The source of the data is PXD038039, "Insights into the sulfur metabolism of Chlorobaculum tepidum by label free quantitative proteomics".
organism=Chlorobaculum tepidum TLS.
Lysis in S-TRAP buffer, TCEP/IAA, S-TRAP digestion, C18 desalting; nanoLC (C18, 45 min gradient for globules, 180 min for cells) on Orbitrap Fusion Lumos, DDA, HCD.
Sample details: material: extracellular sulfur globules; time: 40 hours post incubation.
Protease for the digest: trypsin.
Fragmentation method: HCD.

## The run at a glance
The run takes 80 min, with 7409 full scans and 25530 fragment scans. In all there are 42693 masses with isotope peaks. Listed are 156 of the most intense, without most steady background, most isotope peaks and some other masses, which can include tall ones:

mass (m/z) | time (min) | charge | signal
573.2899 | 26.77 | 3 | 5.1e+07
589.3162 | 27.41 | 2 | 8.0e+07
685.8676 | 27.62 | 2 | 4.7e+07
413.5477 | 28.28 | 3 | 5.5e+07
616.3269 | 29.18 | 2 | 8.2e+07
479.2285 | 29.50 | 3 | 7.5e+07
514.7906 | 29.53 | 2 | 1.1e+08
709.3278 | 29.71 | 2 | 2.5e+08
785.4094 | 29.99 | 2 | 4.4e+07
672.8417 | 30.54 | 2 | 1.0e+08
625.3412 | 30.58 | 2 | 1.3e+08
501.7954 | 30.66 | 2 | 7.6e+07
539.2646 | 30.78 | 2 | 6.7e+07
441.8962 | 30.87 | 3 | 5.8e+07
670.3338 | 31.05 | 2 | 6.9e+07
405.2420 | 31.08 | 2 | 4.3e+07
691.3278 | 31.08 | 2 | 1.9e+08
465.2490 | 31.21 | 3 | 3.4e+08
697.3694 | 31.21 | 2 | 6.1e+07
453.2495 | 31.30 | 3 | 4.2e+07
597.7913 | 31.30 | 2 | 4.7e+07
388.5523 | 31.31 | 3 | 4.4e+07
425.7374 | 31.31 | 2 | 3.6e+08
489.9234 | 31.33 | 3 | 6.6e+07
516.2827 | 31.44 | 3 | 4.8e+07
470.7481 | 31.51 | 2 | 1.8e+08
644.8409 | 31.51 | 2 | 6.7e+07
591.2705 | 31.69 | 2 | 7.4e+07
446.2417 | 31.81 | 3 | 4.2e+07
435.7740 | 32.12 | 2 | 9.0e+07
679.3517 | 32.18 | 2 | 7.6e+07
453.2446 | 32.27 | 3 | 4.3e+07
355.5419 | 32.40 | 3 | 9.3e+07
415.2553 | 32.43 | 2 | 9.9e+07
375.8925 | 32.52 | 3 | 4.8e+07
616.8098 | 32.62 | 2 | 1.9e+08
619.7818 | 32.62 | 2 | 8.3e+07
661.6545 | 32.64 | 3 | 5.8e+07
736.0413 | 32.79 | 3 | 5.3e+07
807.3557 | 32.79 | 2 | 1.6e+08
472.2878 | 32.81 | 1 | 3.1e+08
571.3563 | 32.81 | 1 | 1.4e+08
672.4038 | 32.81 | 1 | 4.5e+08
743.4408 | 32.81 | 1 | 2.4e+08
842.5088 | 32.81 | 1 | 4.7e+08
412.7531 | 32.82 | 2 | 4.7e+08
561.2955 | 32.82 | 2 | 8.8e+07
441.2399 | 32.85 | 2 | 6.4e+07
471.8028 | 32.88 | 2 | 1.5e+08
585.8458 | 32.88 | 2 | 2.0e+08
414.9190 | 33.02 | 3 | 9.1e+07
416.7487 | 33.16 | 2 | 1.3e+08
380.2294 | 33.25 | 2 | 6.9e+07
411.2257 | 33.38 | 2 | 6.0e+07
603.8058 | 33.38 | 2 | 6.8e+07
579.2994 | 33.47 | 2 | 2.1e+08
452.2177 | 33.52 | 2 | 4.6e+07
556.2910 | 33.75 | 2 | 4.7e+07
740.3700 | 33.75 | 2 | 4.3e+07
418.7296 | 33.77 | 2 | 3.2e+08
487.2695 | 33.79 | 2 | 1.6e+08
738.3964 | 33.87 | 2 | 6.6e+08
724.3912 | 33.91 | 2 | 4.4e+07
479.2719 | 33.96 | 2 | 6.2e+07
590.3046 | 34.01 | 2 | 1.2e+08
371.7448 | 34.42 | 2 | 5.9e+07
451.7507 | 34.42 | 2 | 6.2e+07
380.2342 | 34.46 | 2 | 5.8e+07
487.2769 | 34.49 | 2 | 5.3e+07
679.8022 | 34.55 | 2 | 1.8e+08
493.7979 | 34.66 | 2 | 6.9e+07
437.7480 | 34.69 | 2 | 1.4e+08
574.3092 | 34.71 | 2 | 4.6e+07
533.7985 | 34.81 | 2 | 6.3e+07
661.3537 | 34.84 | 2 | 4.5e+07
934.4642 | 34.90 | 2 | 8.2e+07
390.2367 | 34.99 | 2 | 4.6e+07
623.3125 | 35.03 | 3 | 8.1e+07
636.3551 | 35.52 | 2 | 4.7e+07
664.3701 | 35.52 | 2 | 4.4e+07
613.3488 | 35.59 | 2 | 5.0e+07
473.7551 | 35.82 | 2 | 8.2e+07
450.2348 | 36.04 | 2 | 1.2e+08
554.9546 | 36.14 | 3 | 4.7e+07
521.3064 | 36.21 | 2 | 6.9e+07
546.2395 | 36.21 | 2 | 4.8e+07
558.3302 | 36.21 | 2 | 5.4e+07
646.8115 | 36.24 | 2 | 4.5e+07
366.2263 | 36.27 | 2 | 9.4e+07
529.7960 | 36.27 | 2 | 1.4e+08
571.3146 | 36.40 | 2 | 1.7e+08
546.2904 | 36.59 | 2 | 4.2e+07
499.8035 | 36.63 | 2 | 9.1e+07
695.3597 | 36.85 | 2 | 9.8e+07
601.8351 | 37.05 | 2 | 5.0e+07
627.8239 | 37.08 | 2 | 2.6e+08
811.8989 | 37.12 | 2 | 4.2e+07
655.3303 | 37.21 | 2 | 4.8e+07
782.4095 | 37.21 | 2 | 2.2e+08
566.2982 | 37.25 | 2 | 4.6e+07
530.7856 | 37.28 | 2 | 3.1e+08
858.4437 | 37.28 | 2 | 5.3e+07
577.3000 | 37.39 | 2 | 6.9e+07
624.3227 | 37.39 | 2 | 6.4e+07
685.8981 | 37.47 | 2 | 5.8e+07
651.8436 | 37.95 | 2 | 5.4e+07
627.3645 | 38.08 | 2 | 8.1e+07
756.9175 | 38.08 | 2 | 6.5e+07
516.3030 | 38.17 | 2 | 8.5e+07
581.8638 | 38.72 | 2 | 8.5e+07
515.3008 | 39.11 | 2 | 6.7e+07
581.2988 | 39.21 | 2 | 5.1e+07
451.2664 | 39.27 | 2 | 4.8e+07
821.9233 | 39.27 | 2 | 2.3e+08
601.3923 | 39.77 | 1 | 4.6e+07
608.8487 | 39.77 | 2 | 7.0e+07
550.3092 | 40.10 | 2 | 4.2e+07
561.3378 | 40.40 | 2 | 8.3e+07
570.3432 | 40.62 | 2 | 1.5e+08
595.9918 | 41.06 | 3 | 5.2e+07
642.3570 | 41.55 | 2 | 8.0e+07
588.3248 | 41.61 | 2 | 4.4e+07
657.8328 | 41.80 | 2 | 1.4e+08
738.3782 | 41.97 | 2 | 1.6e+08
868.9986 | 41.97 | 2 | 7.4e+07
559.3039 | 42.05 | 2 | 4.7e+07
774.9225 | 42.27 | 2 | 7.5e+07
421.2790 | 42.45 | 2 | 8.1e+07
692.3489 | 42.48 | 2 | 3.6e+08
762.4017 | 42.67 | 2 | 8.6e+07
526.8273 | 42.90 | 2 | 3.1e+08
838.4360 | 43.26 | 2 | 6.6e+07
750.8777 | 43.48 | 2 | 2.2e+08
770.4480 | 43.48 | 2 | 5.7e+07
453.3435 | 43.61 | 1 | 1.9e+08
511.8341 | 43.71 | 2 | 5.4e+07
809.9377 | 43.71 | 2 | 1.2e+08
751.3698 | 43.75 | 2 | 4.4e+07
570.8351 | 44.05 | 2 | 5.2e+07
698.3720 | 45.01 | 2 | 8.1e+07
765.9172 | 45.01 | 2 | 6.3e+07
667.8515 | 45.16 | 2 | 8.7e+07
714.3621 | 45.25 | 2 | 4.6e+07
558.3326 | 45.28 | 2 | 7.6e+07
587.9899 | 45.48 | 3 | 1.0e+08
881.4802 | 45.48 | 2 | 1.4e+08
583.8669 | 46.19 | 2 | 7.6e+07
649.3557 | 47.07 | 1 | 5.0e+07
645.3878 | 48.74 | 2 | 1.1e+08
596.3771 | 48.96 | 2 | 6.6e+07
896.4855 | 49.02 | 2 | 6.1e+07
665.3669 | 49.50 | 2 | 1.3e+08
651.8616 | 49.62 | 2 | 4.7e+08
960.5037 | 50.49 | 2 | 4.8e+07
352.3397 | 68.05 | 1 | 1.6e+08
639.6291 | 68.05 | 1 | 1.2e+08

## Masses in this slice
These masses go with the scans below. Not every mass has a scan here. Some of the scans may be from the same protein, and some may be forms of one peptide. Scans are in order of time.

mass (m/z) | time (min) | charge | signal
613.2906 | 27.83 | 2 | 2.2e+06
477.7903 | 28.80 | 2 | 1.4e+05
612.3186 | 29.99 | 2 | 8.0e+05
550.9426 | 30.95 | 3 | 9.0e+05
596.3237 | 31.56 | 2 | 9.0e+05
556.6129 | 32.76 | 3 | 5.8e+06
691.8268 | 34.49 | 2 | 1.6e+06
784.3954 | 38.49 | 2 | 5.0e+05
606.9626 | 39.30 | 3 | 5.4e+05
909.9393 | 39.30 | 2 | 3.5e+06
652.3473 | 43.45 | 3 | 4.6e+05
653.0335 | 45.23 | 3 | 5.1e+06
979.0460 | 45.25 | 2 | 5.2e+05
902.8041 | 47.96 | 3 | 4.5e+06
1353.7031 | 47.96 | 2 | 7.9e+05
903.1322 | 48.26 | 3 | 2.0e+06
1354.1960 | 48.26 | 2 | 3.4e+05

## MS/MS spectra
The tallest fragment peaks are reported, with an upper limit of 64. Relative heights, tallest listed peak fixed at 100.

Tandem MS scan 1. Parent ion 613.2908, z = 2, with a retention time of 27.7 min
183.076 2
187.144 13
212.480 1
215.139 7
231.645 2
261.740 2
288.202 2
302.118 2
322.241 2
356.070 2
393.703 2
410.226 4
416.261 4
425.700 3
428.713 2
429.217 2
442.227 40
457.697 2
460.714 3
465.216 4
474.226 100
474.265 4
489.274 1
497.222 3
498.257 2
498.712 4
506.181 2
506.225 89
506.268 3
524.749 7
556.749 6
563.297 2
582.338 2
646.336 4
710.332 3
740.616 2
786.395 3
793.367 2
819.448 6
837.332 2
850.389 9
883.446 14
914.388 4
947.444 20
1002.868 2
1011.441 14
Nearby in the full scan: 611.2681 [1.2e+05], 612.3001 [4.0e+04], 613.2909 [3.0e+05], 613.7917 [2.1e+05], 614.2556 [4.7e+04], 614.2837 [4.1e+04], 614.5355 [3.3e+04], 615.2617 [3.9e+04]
Top hit: ITPGM[Oxidation]M[Dioxidation]MGALR (35%) / ITPGM[Oxidation]MM[Dioxidation]GALR (30%) / ITPGMM[Dioxidation]M[Oxidation]GALR (20%)
Positional isomers that this scan does not fully resolve.
Assignments under the best match: a2 187.144 | b2 215.139 | y2 288.202 | int(PGM[Oxidation]) 302.118 | y4 416.261 | y8-CH4SO 2+ 425.700 | y8 2+ 457.697 | y9-CH4SO 2+ 474.226 | y9 2+ 506.225 | y10-CH4SO 2+ 524.749 | y10 2+ 556.749 | y6 710.332 | y7-CH4SO 793.367 | y8-CH4SO 850.389 | y8 914.388 | y9-CH4SO 947.444 | y9 1011.441

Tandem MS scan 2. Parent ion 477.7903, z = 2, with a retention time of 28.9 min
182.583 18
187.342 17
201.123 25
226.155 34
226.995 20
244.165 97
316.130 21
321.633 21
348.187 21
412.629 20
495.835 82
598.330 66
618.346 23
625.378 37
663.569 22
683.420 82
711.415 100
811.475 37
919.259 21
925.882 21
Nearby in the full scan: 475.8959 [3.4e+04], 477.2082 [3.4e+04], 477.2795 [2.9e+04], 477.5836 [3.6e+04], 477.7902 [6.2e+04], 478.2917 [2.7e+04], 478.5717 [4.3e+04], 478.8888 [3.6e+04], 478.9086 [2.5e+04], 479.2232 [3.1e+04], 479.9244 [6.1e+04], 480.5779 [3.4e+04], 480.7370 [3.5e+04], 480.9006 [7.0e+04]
Top hit: QRIEALPK (90%)
Assignments: y2-H2O 226.155 | y2 244.165 | b5 598.330 | a6 683.420 | b6 711.415

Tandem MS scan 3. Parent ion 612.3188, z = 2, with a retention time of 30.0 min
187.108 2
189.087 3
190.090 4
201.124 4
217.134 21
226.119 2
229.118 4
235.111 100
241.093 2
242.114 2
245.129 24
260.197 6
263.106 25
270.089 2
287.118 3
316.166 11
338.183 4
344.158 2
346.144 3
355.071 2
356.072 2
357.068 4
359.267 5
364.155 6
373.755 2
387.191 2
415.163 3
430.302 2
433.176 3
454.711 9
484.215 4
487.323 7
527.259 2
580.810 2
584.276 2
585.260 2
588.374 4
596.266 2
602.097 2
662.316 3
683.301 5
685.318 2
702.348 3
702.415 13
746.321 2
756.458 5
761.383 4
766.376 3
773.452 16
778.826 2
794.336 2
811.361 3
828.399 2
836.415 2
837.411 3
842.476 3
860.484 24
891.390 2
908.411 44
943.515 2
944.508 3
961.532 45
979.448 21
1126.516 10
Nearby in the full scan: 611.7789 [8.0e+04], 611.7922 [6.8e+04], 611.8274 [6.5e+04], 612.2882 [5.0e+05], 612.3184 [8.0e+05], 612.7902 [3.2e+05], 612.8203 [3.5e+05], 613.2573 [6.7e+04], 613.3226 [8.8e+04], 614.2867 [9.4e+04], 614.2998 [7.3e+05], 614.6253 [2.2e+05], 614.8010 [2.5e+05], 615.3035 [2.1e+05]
Top hit: M[Dioxidation]VTSANTGAVLK (85%)
Assignments: int(TS) 189.087 | int(VT) 201.124 | a2 235.111 | y2 260.197 | b2 263.106 | int(ANTG) 344.158 | b3-H2O 346.144 | y3 359.267 | b3 364.155 | y4 430.302 | b4-H2O 433.176 | y5 487.323 | y6 588.374 | y7 702.415 | y8 773.452 | b8 794.336 | y9-H2O 842.476 | y9 860.484 | y10-H2O 943.515 | y10-NH3 944.508 | y10 961.532

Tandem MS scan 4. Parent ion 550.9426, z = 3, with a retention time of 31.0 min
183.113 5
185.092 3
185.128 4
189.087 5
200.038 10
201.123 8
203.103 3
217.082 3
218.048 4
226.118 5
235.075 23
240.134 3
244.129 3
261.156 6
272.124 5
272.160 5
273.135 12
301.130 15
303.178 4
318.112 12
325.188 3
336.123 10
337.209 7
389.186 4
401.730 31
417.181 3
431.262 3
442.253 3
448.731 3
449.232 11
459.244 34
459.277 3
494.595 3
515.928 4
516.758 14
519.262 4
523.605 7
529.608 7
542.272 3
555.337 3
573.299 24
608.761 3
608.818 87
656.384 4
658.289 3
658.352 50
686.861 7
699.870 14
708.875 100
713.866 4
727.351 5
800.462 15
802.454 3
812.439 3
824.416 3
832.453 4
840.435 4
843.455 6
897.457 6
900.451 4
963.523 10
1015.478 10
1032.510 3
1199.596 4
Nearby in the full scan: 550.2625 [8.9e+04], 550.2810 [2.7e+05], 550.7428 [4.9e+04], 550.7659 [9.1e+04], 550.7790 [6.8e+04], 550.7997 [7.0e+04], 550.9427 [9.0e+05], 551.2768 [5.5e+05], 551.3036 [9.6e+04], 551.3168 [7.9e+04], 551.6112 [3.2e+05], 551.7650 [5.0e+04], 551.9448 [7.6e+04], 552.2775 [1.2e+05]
Top hit: SM[Oxidation]TVALDDETIRQR (99%)
Assignments: int(TV-H2O) 183.113 | int(AL) 185.128 | int(TV) 201.123 | b2 235.075 | b3-CH4SO 272.124 | int(TVA) 272.160 | y2 303.178 | b3-H2O 318.112 | b3 336.123 | y5 2+ 337.209 | y6 2+ 401.730 | b4-H2O 417.181 | y3-NH3 442.253 | y7 2+ 459.244 | y3 459.277 | y8 2+ 516.758 | precursor-CH4SO 3+ 529.608 | y4-NH3 555.337 | y9 2+ 573.299 | y10 2+ 608.818 | y5-NH3 656.384 | y11 2+ 658.352 | y12-H2O 2+ 699.870 | y12 2+ 708.875 | y6 802.454 | y7-NH3 900.451 | y8-NH3 1015.478 | y8 1032.510 | y10-NH3 1199.596

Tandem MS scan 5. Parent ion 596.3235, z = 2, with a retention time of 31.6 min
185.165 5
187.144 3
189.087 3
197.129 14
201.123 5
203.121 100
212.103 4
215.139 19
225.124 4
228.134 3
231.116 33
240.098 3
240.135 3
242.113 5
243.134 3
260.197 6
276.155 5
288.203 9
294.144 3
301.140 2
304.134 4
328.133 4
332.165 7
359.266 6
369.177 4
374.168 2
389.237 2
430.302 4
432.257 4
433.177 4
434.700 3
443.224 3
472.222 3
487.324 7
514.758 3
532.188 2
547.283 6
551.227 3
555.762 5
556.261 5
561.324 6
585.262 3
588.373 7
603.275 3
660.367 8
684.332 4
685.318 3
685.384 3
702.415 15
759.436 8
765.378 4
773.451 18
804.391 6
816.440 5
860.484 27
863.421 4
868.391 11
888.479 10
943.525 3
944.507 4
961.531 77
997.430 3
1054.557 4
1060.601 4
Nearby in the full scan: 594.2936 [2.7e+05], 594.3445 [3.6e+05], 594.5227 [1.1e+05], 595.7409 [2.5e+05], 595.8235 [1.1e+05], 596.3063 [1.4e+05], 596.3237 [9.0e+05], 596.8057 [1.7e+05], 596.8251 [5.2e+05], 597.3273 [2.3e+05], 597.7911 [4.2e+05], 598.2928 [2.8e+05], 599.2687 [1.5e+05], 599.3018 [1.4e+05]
Compared with scan 3, this peptide measures about 31.99 Da lighter. Shared peaks include scan 3's y3, y4, y5, y6, y7, y8, y9 and y10. Shifted by that mass: that scan's b2 to 231.116, b3 to 332.165.
Top hit: MVTSANTGAVLK (99%)
Assignments: int(TS) 189.087 | int(VT) 201.123 | a2 203.121 | int(GAV) 228.134 | b2 231.116 | y2 260.197 | b3 332.165 | y3 359.266 | int(TSAN) 374.168 | y4 430.302 | b5-H2O 472.222 | y5 487.324 | y6 588.373 | y7-NH3 685.384 | y7 702.415 | y8 773.451 | y9 860.484 | y10-H2O 943.525 | y10-NH3 944.507 | y10 961.531 | y11 1060.601

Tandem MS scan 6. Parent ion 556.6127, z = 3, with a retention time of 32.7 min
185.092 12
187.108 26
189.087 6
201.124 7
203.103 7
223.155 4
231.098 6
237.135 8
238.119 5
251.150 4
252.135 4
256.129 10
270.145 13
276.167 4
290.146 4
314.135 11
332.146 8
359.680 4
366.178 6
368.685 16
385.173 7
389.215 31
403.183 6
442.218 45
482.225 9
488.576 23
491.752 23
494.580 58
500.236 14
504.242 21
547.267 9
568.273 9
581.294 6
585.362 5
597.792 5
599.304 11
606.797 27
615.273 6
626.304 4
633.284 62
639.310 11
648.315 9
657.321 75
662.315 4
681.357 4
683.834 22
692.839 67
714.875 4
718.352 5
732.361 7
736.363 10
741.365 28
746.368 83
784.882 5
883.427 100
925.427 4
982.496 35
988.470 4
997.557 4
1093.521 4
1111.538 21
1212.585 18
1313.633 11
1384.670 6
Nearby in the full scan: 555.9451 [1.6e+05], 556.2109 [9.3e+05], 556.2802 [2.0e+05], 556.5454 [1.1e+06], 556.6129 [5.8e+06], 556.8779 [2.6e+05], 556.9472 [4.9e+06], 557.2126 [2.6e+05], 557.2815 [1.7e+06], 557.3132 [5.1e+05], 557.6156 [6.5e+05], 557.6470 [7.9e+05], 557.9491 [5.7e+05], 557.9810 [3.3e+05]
Top hit: VSPATTEVHIEDVDR (99%)
Assignments: int(SP) 185.092 | b2 187.108 | int(TT) 203.103 | int(HI-CO) 223.155 | int(TE) 231.098 | int(VH) 237.135 | int(SPA-H2O) 238.119 | int(HI) 251.150 | int(PAT-H2O) 252.135 | int(SPA) 256.129 | int(PAT) 270.145 | y2 290.146 | int(TTE-H2O) 314.135 | int(TTE) 332.146 | int(EVH) 366.178 | y3 389.215 | int(ATTE) 403.183 | y7 2+ 442.218 | y8 2+ 491.752 | y13 3+ 494.580 | int(PATTE) 500.236 | y4 504.242 | y9-H2O 2+ 547.267 | y10-H2O 2+ 597.792 | int(PATTEV) 599.304 | y10 2+ 606.797 | y5-H2O 615.273 | y5 633.284 | y11-H2O 2+ 648.315 | y11 2+ 657.321 | y12-H2O 2+ 683.834 | y12 2+ 692.839 | y13-H2O 2+ 732.361 | y13 2+ 741.365 | y6 746.368 | y14 2+ 784.882 | y7 883.427 | y8 982.496 | y9-H2O 1093.521 | y9 1111.538 | y10 1212.585 | y11 1313.633 | y12 1384.670

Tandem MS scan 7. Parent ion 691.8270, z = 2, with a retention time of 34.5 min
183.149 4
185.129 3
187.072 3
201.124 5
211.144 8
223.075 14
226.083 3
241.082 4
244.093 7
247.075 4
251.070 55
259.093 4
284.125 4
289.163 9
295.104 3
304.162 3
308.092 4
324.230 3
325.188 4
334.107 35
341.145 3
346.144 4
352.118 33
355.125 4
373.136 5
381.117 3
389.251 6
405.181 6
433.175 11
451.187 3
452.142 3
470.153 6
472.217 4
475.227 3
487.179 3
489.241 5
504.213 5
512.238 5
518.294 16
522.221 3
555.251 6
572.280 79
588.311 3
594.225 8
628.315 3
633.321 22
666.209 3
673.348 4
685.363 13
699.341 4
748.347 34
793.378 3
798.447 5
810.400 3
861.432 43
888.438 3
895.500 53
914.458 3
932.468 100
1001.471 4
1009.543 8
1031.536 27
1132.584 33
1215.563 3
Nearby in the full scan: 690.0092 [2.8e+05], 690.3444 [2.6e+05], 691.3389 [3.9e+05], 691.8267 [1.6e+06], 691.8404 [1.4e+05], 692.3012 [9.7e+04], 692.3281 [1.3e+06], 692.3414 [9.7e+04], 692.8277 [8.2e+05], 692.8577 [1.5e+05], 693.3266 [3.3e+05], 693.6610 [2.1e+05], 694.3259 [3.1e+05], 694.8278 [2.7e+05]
Top hit: SM[Dioxidation]TVALDDETIR (85%)
Assignments: int(AL) 185.129 | int(TV) 201.124 | a2 223.075 | b2 251.070 | b3-H2O 334.107 | b3 352.118 | y3 389.251 | b4-H2O 433.175 | b4 451.187 | b5-H2O 504.213 | y4 518.294 | b5 522.221 | y5 633.321 | y6 748.347 | y7 861.432 | y8-H2O 914.458 | y8 932.468 | y9 1031.536 | y10 1132.584

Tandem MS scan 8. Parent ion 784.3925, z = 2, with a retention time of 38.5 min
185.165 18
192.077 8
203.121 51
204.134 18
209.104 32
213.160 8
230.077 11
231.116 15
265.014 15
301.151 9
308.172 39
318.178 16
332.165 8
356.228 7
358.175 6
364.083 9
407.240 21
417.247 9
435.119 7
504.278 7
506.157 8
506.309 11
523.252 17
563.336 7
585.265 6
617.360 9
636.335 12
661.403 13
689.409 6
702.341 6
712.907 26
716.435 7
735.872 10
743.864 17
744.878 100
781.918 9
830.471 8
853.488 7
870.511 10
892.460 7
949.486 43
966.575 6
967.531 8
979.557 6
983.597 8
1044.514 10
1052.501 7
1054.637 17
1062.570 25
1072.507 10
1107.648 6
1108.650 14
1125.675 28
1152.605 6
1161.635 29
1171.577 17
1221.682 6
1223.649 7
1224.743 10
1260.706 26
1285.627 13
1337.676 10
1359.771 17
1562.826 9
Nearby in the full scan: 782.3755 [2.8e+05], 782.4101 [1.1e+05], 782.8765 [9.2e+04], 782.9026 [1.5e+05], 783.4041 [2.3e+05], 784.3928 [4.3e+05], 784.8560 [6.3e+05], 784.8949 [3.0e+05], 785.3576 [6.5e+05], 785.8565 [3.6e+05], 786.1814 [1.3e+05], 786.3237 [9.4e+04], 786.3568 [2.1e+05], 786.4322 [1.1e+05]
Compared with scan 5, the neutral mass is about 376.14 Da heavier. Shared peaks include scan 5's b2 and b3. Moved by the same mass: scan 5's y2 to 636.335 (y5 here), y10 to 1337.676 (y13 here).
Top hit: MVTSANTGAVLKNDF (90%)
Assignments: a2 203.121 | b2 231.116 | b3 332.165 | y4 523.252 | y5 636.335 | y13 1337.676

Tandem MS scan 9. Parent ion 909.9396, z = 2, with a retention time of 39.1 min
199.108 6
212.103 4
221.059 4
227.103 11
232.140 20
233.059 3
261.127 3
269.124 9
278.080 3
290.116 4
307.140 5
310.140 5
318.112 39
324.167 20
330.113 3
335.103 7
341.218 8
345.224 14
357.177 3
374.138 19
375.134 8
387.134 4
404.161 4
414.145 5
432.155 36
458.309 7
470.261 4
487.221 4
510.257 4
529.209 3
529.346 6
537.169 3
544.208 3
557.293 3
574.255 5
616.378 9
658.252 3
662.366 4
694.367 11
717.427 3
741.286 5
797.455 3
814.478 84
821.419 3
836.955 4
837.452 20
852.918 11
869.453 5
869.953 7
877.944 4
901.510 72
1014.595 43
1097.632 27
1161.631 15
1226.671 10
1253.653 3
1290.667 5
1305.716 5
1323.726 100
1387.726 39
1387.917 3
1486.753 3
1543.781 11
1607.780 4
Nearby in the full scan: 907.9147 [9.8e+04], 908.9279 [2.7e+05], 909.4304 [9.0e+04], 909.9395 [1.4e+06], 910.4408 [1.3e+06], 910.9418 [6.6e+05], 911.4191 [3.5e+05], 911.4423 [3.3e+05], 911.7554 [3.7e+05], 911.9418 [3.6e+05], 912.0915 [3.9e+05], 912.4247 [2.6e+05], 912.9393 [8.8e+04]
Top hit: GGPGM[Dioxidation]PEM[Oxidation]LSPTSAIIGR (90%)
Assignments: int(PT) 199.108 | b3 212.103 | int(GM[Dioxidation]) 221.059 | int(PE) 227.103 | y2 232.140 | int(M[Oxidation]L) 261.127 | b4 269.124 | int(PGM[Dioxidation]) 318.112 | y3 345.224 | int(PTSA) 357.177 | int(PEM[Oxidation]) 374.138 | int(GPGM[Dioxidation]) 375.134 | a5 404.161 | b5-H2O 414.145 | b5 432.155 | y4 458.309 | int(PTSAI) 470.261 | int(PEM[Oxidation]L) 487.221 | b6 529.209 | y5 529.346 | int(M[Dioxidation]PEM[Oxidation]) 537.169 | int(PGM[Dioxidation]PE) 544.208 | int(PEM[Oxidation]LS) 574.255 | y6 616.378 | b7 658.252 | y13-CH4SO 2+ 662.366 | y13 2+ 694.367 | y7 717.427 | b8-CH4SO 741.286 | y8-NH3 797.455 | y8 814.478 | y16 2+ 852.918 | precursor-CH4SO 2+ 877.944 | y9 901.510 | y10 1014.595 | y11-CH4SO 1097.632 | y11 1161.631 | y12-CH4SO 1226.671 | y12 1290.667 | y13-CH4SO 1323.726 | y13 1387.726 | y14-CH4SO 1486.753 | y15-CH4SO 1543.781 | y15 1607.780

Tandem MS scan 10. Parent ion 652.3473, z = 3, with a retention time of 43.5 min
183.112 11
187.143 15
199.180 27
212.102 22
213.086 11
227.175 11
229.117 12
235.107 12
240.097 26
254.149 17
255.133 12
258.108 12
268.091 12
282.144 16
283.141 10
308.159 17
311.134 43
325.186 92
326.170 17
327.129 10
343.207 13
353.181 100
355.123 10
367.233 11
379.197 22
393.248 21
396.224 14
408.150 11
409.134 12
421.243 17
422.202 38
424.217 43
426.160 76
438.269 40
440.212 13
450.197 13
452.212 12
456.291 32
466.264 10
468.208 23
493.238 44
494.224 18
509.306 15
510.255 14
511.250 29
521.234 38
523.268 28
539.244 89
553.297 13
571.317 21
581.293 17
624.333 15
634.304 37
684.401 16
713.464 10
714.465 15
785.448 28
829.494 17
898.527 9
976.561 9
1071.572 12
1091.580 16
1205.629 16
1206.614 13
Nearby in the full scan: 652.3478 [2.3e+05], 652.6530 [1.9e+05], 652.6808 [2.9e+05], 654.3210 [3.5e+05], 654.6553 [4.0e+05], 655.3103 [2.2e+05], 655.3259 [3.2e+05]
Top hit: GPIAAVQTGDM[Oxidation]ITIDIPAR (90%)
Assignments: y3 343.207 | y4 456.291 | b6 509.306 | y5 571.317 | y6 684.401 | y7 785.448 | y8 898.527

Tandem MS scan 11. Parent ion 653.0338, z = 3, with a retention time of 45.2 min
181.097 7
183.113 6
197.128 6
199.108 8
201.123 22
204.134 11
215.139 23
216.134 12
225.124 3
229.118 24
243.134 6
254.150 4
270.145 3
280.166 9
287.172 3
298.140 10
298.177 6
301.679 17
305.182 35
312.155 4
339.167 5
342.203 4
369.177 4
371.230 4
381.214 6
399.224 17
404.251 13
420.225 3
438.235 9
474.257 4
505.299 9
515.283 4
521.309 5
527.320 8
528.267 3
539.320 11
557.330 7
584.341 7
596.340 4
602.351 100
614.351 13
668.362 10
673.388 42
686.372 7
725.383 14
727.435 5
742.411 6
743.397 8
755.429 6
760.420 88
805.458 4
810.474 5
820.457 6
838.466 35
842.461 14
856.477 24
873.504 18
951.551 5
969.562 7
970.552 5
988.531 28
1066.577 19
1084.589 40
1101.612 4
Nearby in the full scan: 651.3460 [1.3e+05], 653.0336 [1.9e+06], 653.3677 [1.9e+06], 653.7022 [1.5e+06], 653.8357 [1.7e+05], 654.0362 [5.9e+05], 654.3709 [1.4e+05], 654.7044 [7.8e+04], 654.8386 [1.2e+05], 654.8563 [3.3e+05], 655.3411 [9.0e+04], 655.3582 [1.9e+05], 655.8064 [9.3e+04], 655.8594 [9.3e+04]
Top hit: ELSKVEGLLDLSAPTVTGK (99%)
Assignments: int(PT-H2O) 181.097 | int(LS-H2O) 183.113 | int(PT) 199.108 | int(LS) 201.123 | y2 204.134 | a2 215.139 | int(SK) 216.134 | b2-H2O 225.124 | int(VE) 229.118 | b2 243.134 | int(APT) 270.145 | int(PTV-H2O) 280.166 | y3-H2O 287.172 | int(PTV) 298.177 | y6 2+ 301.679 | y3 305.182 | b3-H2O 312.155 | int(LLD) 342.203 | int(VEGL) 399.224 | y4 404.251 | b8-NH3 2+ 420.225 | y5 505.299 | b5-H2O 539.320 | b5 557.330 | y6-H2O 584.341 | y6 602.351 | b6-H2O 668.362 | y7 673.388 | b6 686.372 | b7-H2O 725.383 | y8-H2O 742.411 | b7 743.397 | y8 760.420 | y16-H2O 2+ 805.458 | b8-H2O 838.466 | b8 856.477 | y9 873.504 | b9-H2O 951.551 | b9 969.562 | y10 988.531 | b10-H2O 1066.577 | b10 1084.589 | y11 1101.612

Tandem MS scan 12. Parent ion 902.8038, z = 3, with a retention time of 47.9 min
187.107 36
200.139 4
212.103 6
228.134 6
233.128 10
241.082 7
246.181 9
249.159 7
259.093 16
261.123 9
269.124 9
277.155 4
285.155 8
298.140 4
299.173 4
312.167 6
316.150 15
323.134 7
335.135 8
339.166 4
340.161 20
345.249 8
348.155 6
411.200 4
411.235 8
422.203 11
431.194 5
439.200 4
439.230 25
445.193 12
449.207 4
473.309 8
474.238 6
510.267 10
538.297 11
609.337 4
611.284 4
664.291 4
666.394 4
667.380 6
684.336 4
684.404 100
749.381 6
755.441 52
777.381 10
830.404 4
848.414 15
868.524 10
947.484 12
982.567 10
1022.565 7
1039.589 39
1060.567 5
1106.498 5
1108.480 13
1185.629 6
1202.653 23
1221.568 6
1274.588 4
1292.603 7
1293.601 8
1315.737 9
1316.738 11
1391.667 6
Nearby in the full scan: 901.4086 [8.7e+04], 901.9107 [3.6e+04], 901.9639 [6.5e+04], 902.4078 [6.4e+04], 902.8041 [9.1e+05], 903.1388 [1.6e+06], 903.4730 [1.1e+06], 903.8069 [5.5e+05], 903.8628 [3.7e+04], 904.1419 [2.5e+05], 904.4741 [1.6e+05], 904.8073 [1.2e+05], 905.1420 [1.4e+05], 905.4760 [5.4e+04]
Top hit: SVEEPYSTTGGLAVLYGNLAPNGAVVK (99%)
Assignments: b2 187.107 | int(NL-CO) 200.139 | int(PN) 212.103 | int(NL) 228.134 | int(PY-CO) 233.128 | int(EE-H2O) 241.082 | y2 246.181 | int(LY-CO) 249.159 | int(EE) 259.093 | int(PY) 261.123 | int(PNG) 269.124 | int(LY) 277.155 | int(GNL) 285.155 | b3-H2O 298.140 | int(NLA) 299.173 | b3 316.150 | int(YGN) 335.135 | int(APNG) 340.161 | y3 345.249 | int(PYS) 348.155 | int(PNGAV) 439.230 | b4 445.193 | y5 473.309 | int(PNGAVV) 538.297 | y7-NH3 667.380 | y7 684.404 | y8 755.441 | y9 868.524 | y10 982.567 | y11-NH3 1022.565 | y11 1039.589 | b11 1108.480 | y12-NH3 1185.629 | y12 1202.653 | b12 1221.568 | b13-H2O 1274.588 | b13 1292.603 | b13 M+1 1293.601 | y13 1315.737 | y13 M+1 1316.738 | b14 1391.667

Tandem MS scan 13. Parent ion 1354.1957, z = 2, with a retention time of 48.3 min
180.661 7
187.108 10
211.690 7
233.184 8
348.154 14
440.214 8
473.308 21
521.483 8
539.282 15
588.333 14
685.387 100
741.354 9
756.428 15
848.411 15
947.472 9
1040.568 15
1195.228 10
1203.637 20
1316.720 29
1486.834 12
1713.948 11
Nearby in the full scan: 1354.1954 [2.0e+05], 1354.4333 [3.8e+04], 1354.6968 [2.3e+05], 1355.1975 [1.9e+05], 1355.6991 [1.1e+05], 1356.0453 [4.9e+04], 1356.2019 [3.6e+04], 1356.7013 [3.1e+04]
Relative to scan 12, the neutral mass is about 0.99 Da heavier. Shared peaks include scan 12's b2 and y5. Shifted by that mass: scan 12's y7 to 685.387, y8 to 756.428, y11 to 1040.568, y12 to 1203.637, y13 to 1316.720.
Top hit: SVEEPYSTTGGLAVLYGNLAPN[Deamidated]GAVVK (90%)
Assignments: b2 187.108 | int(PYS) 348.154 | int(PN[Deamidated]GAV) 440.214 | y5 473.308 | int(PN[Deamidated]GAVV) 539.282 | y6 588.333 | y7 685.387 | y8 756.428 | y11 1040.568 | y12 1203.637 | y13 1316.720 | y15 1486.834 | y18 1713.948

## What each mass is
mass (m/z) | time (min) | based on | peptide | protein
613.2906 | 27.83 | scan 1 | ITPGM[Oxidation]M[Dioxidation]MGALR (site uncertain) | ilvD
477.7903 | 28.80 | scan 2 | QRIEALPK | ilvD
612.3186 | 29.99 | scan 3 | M[Dioxidation]VTSANTGAVLK | ilvD
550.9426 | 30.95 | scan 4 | SM[Oxidation]TVALDDETIRQR | ilvD
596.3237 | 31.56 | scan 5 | MVTSANTGAVLK | ilvD
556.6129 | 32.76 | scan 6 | VSPATTEVHIEDVDR | ilvD
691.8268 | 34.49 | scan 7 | SM[Dioxidation]TVALDDETIR | ilvD
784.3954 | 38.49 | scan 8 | MVTSANTGAVLKNDF | ilvD
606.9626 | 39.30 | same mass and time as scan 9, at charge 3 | GGPGM[Dioxidation]PEM[Oxidation]LSPTSAIIGR | ilvD
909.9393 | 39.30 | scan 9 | GGPGM[Dioxidation]PEM[Oxidation]LSPTSAIIGR | ilvD
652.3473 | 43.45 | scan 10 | GPIAAVQTGDM[Oxidation]ITIDIPAR | ilvD
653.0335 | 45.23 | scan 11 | ELSKVEGLLDLSAPTVTGK | ilvD
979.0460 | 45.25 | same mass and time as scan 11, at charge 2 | ELSKVEGLLDLSAPTVTGK | ilvD
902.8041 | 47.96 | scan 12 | SVEEPYSTTGGLAVLYGNLAPNGAVVK | ilvD
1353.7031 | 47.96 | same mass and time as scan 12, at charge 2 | SVEEPYSTTGGLAVLYGNLAPNGAVVK | ilvD
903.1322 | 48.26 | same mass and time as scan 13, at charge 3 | SVEEPYSTTGGLAVLYGNLAPN[Deamidated]GAVVK | ilvD
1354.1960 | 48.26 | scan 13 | SVEEPYSTTGGLAVLYGNLAPN[Deamidated]GAVVK | ilvD

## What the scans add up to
- Scans 1, 2, 3, 4, 5, 6, 7, 8, 9, 10, 11, 12 and 13: 11 peptides of Dihydroxy-acid dehydratase (ilvD, Q8KER4). These scans cover residues 124-134, 306-320, 330-348, 367-393, 441-458, 492-530 and 546-560 of its 560 residues.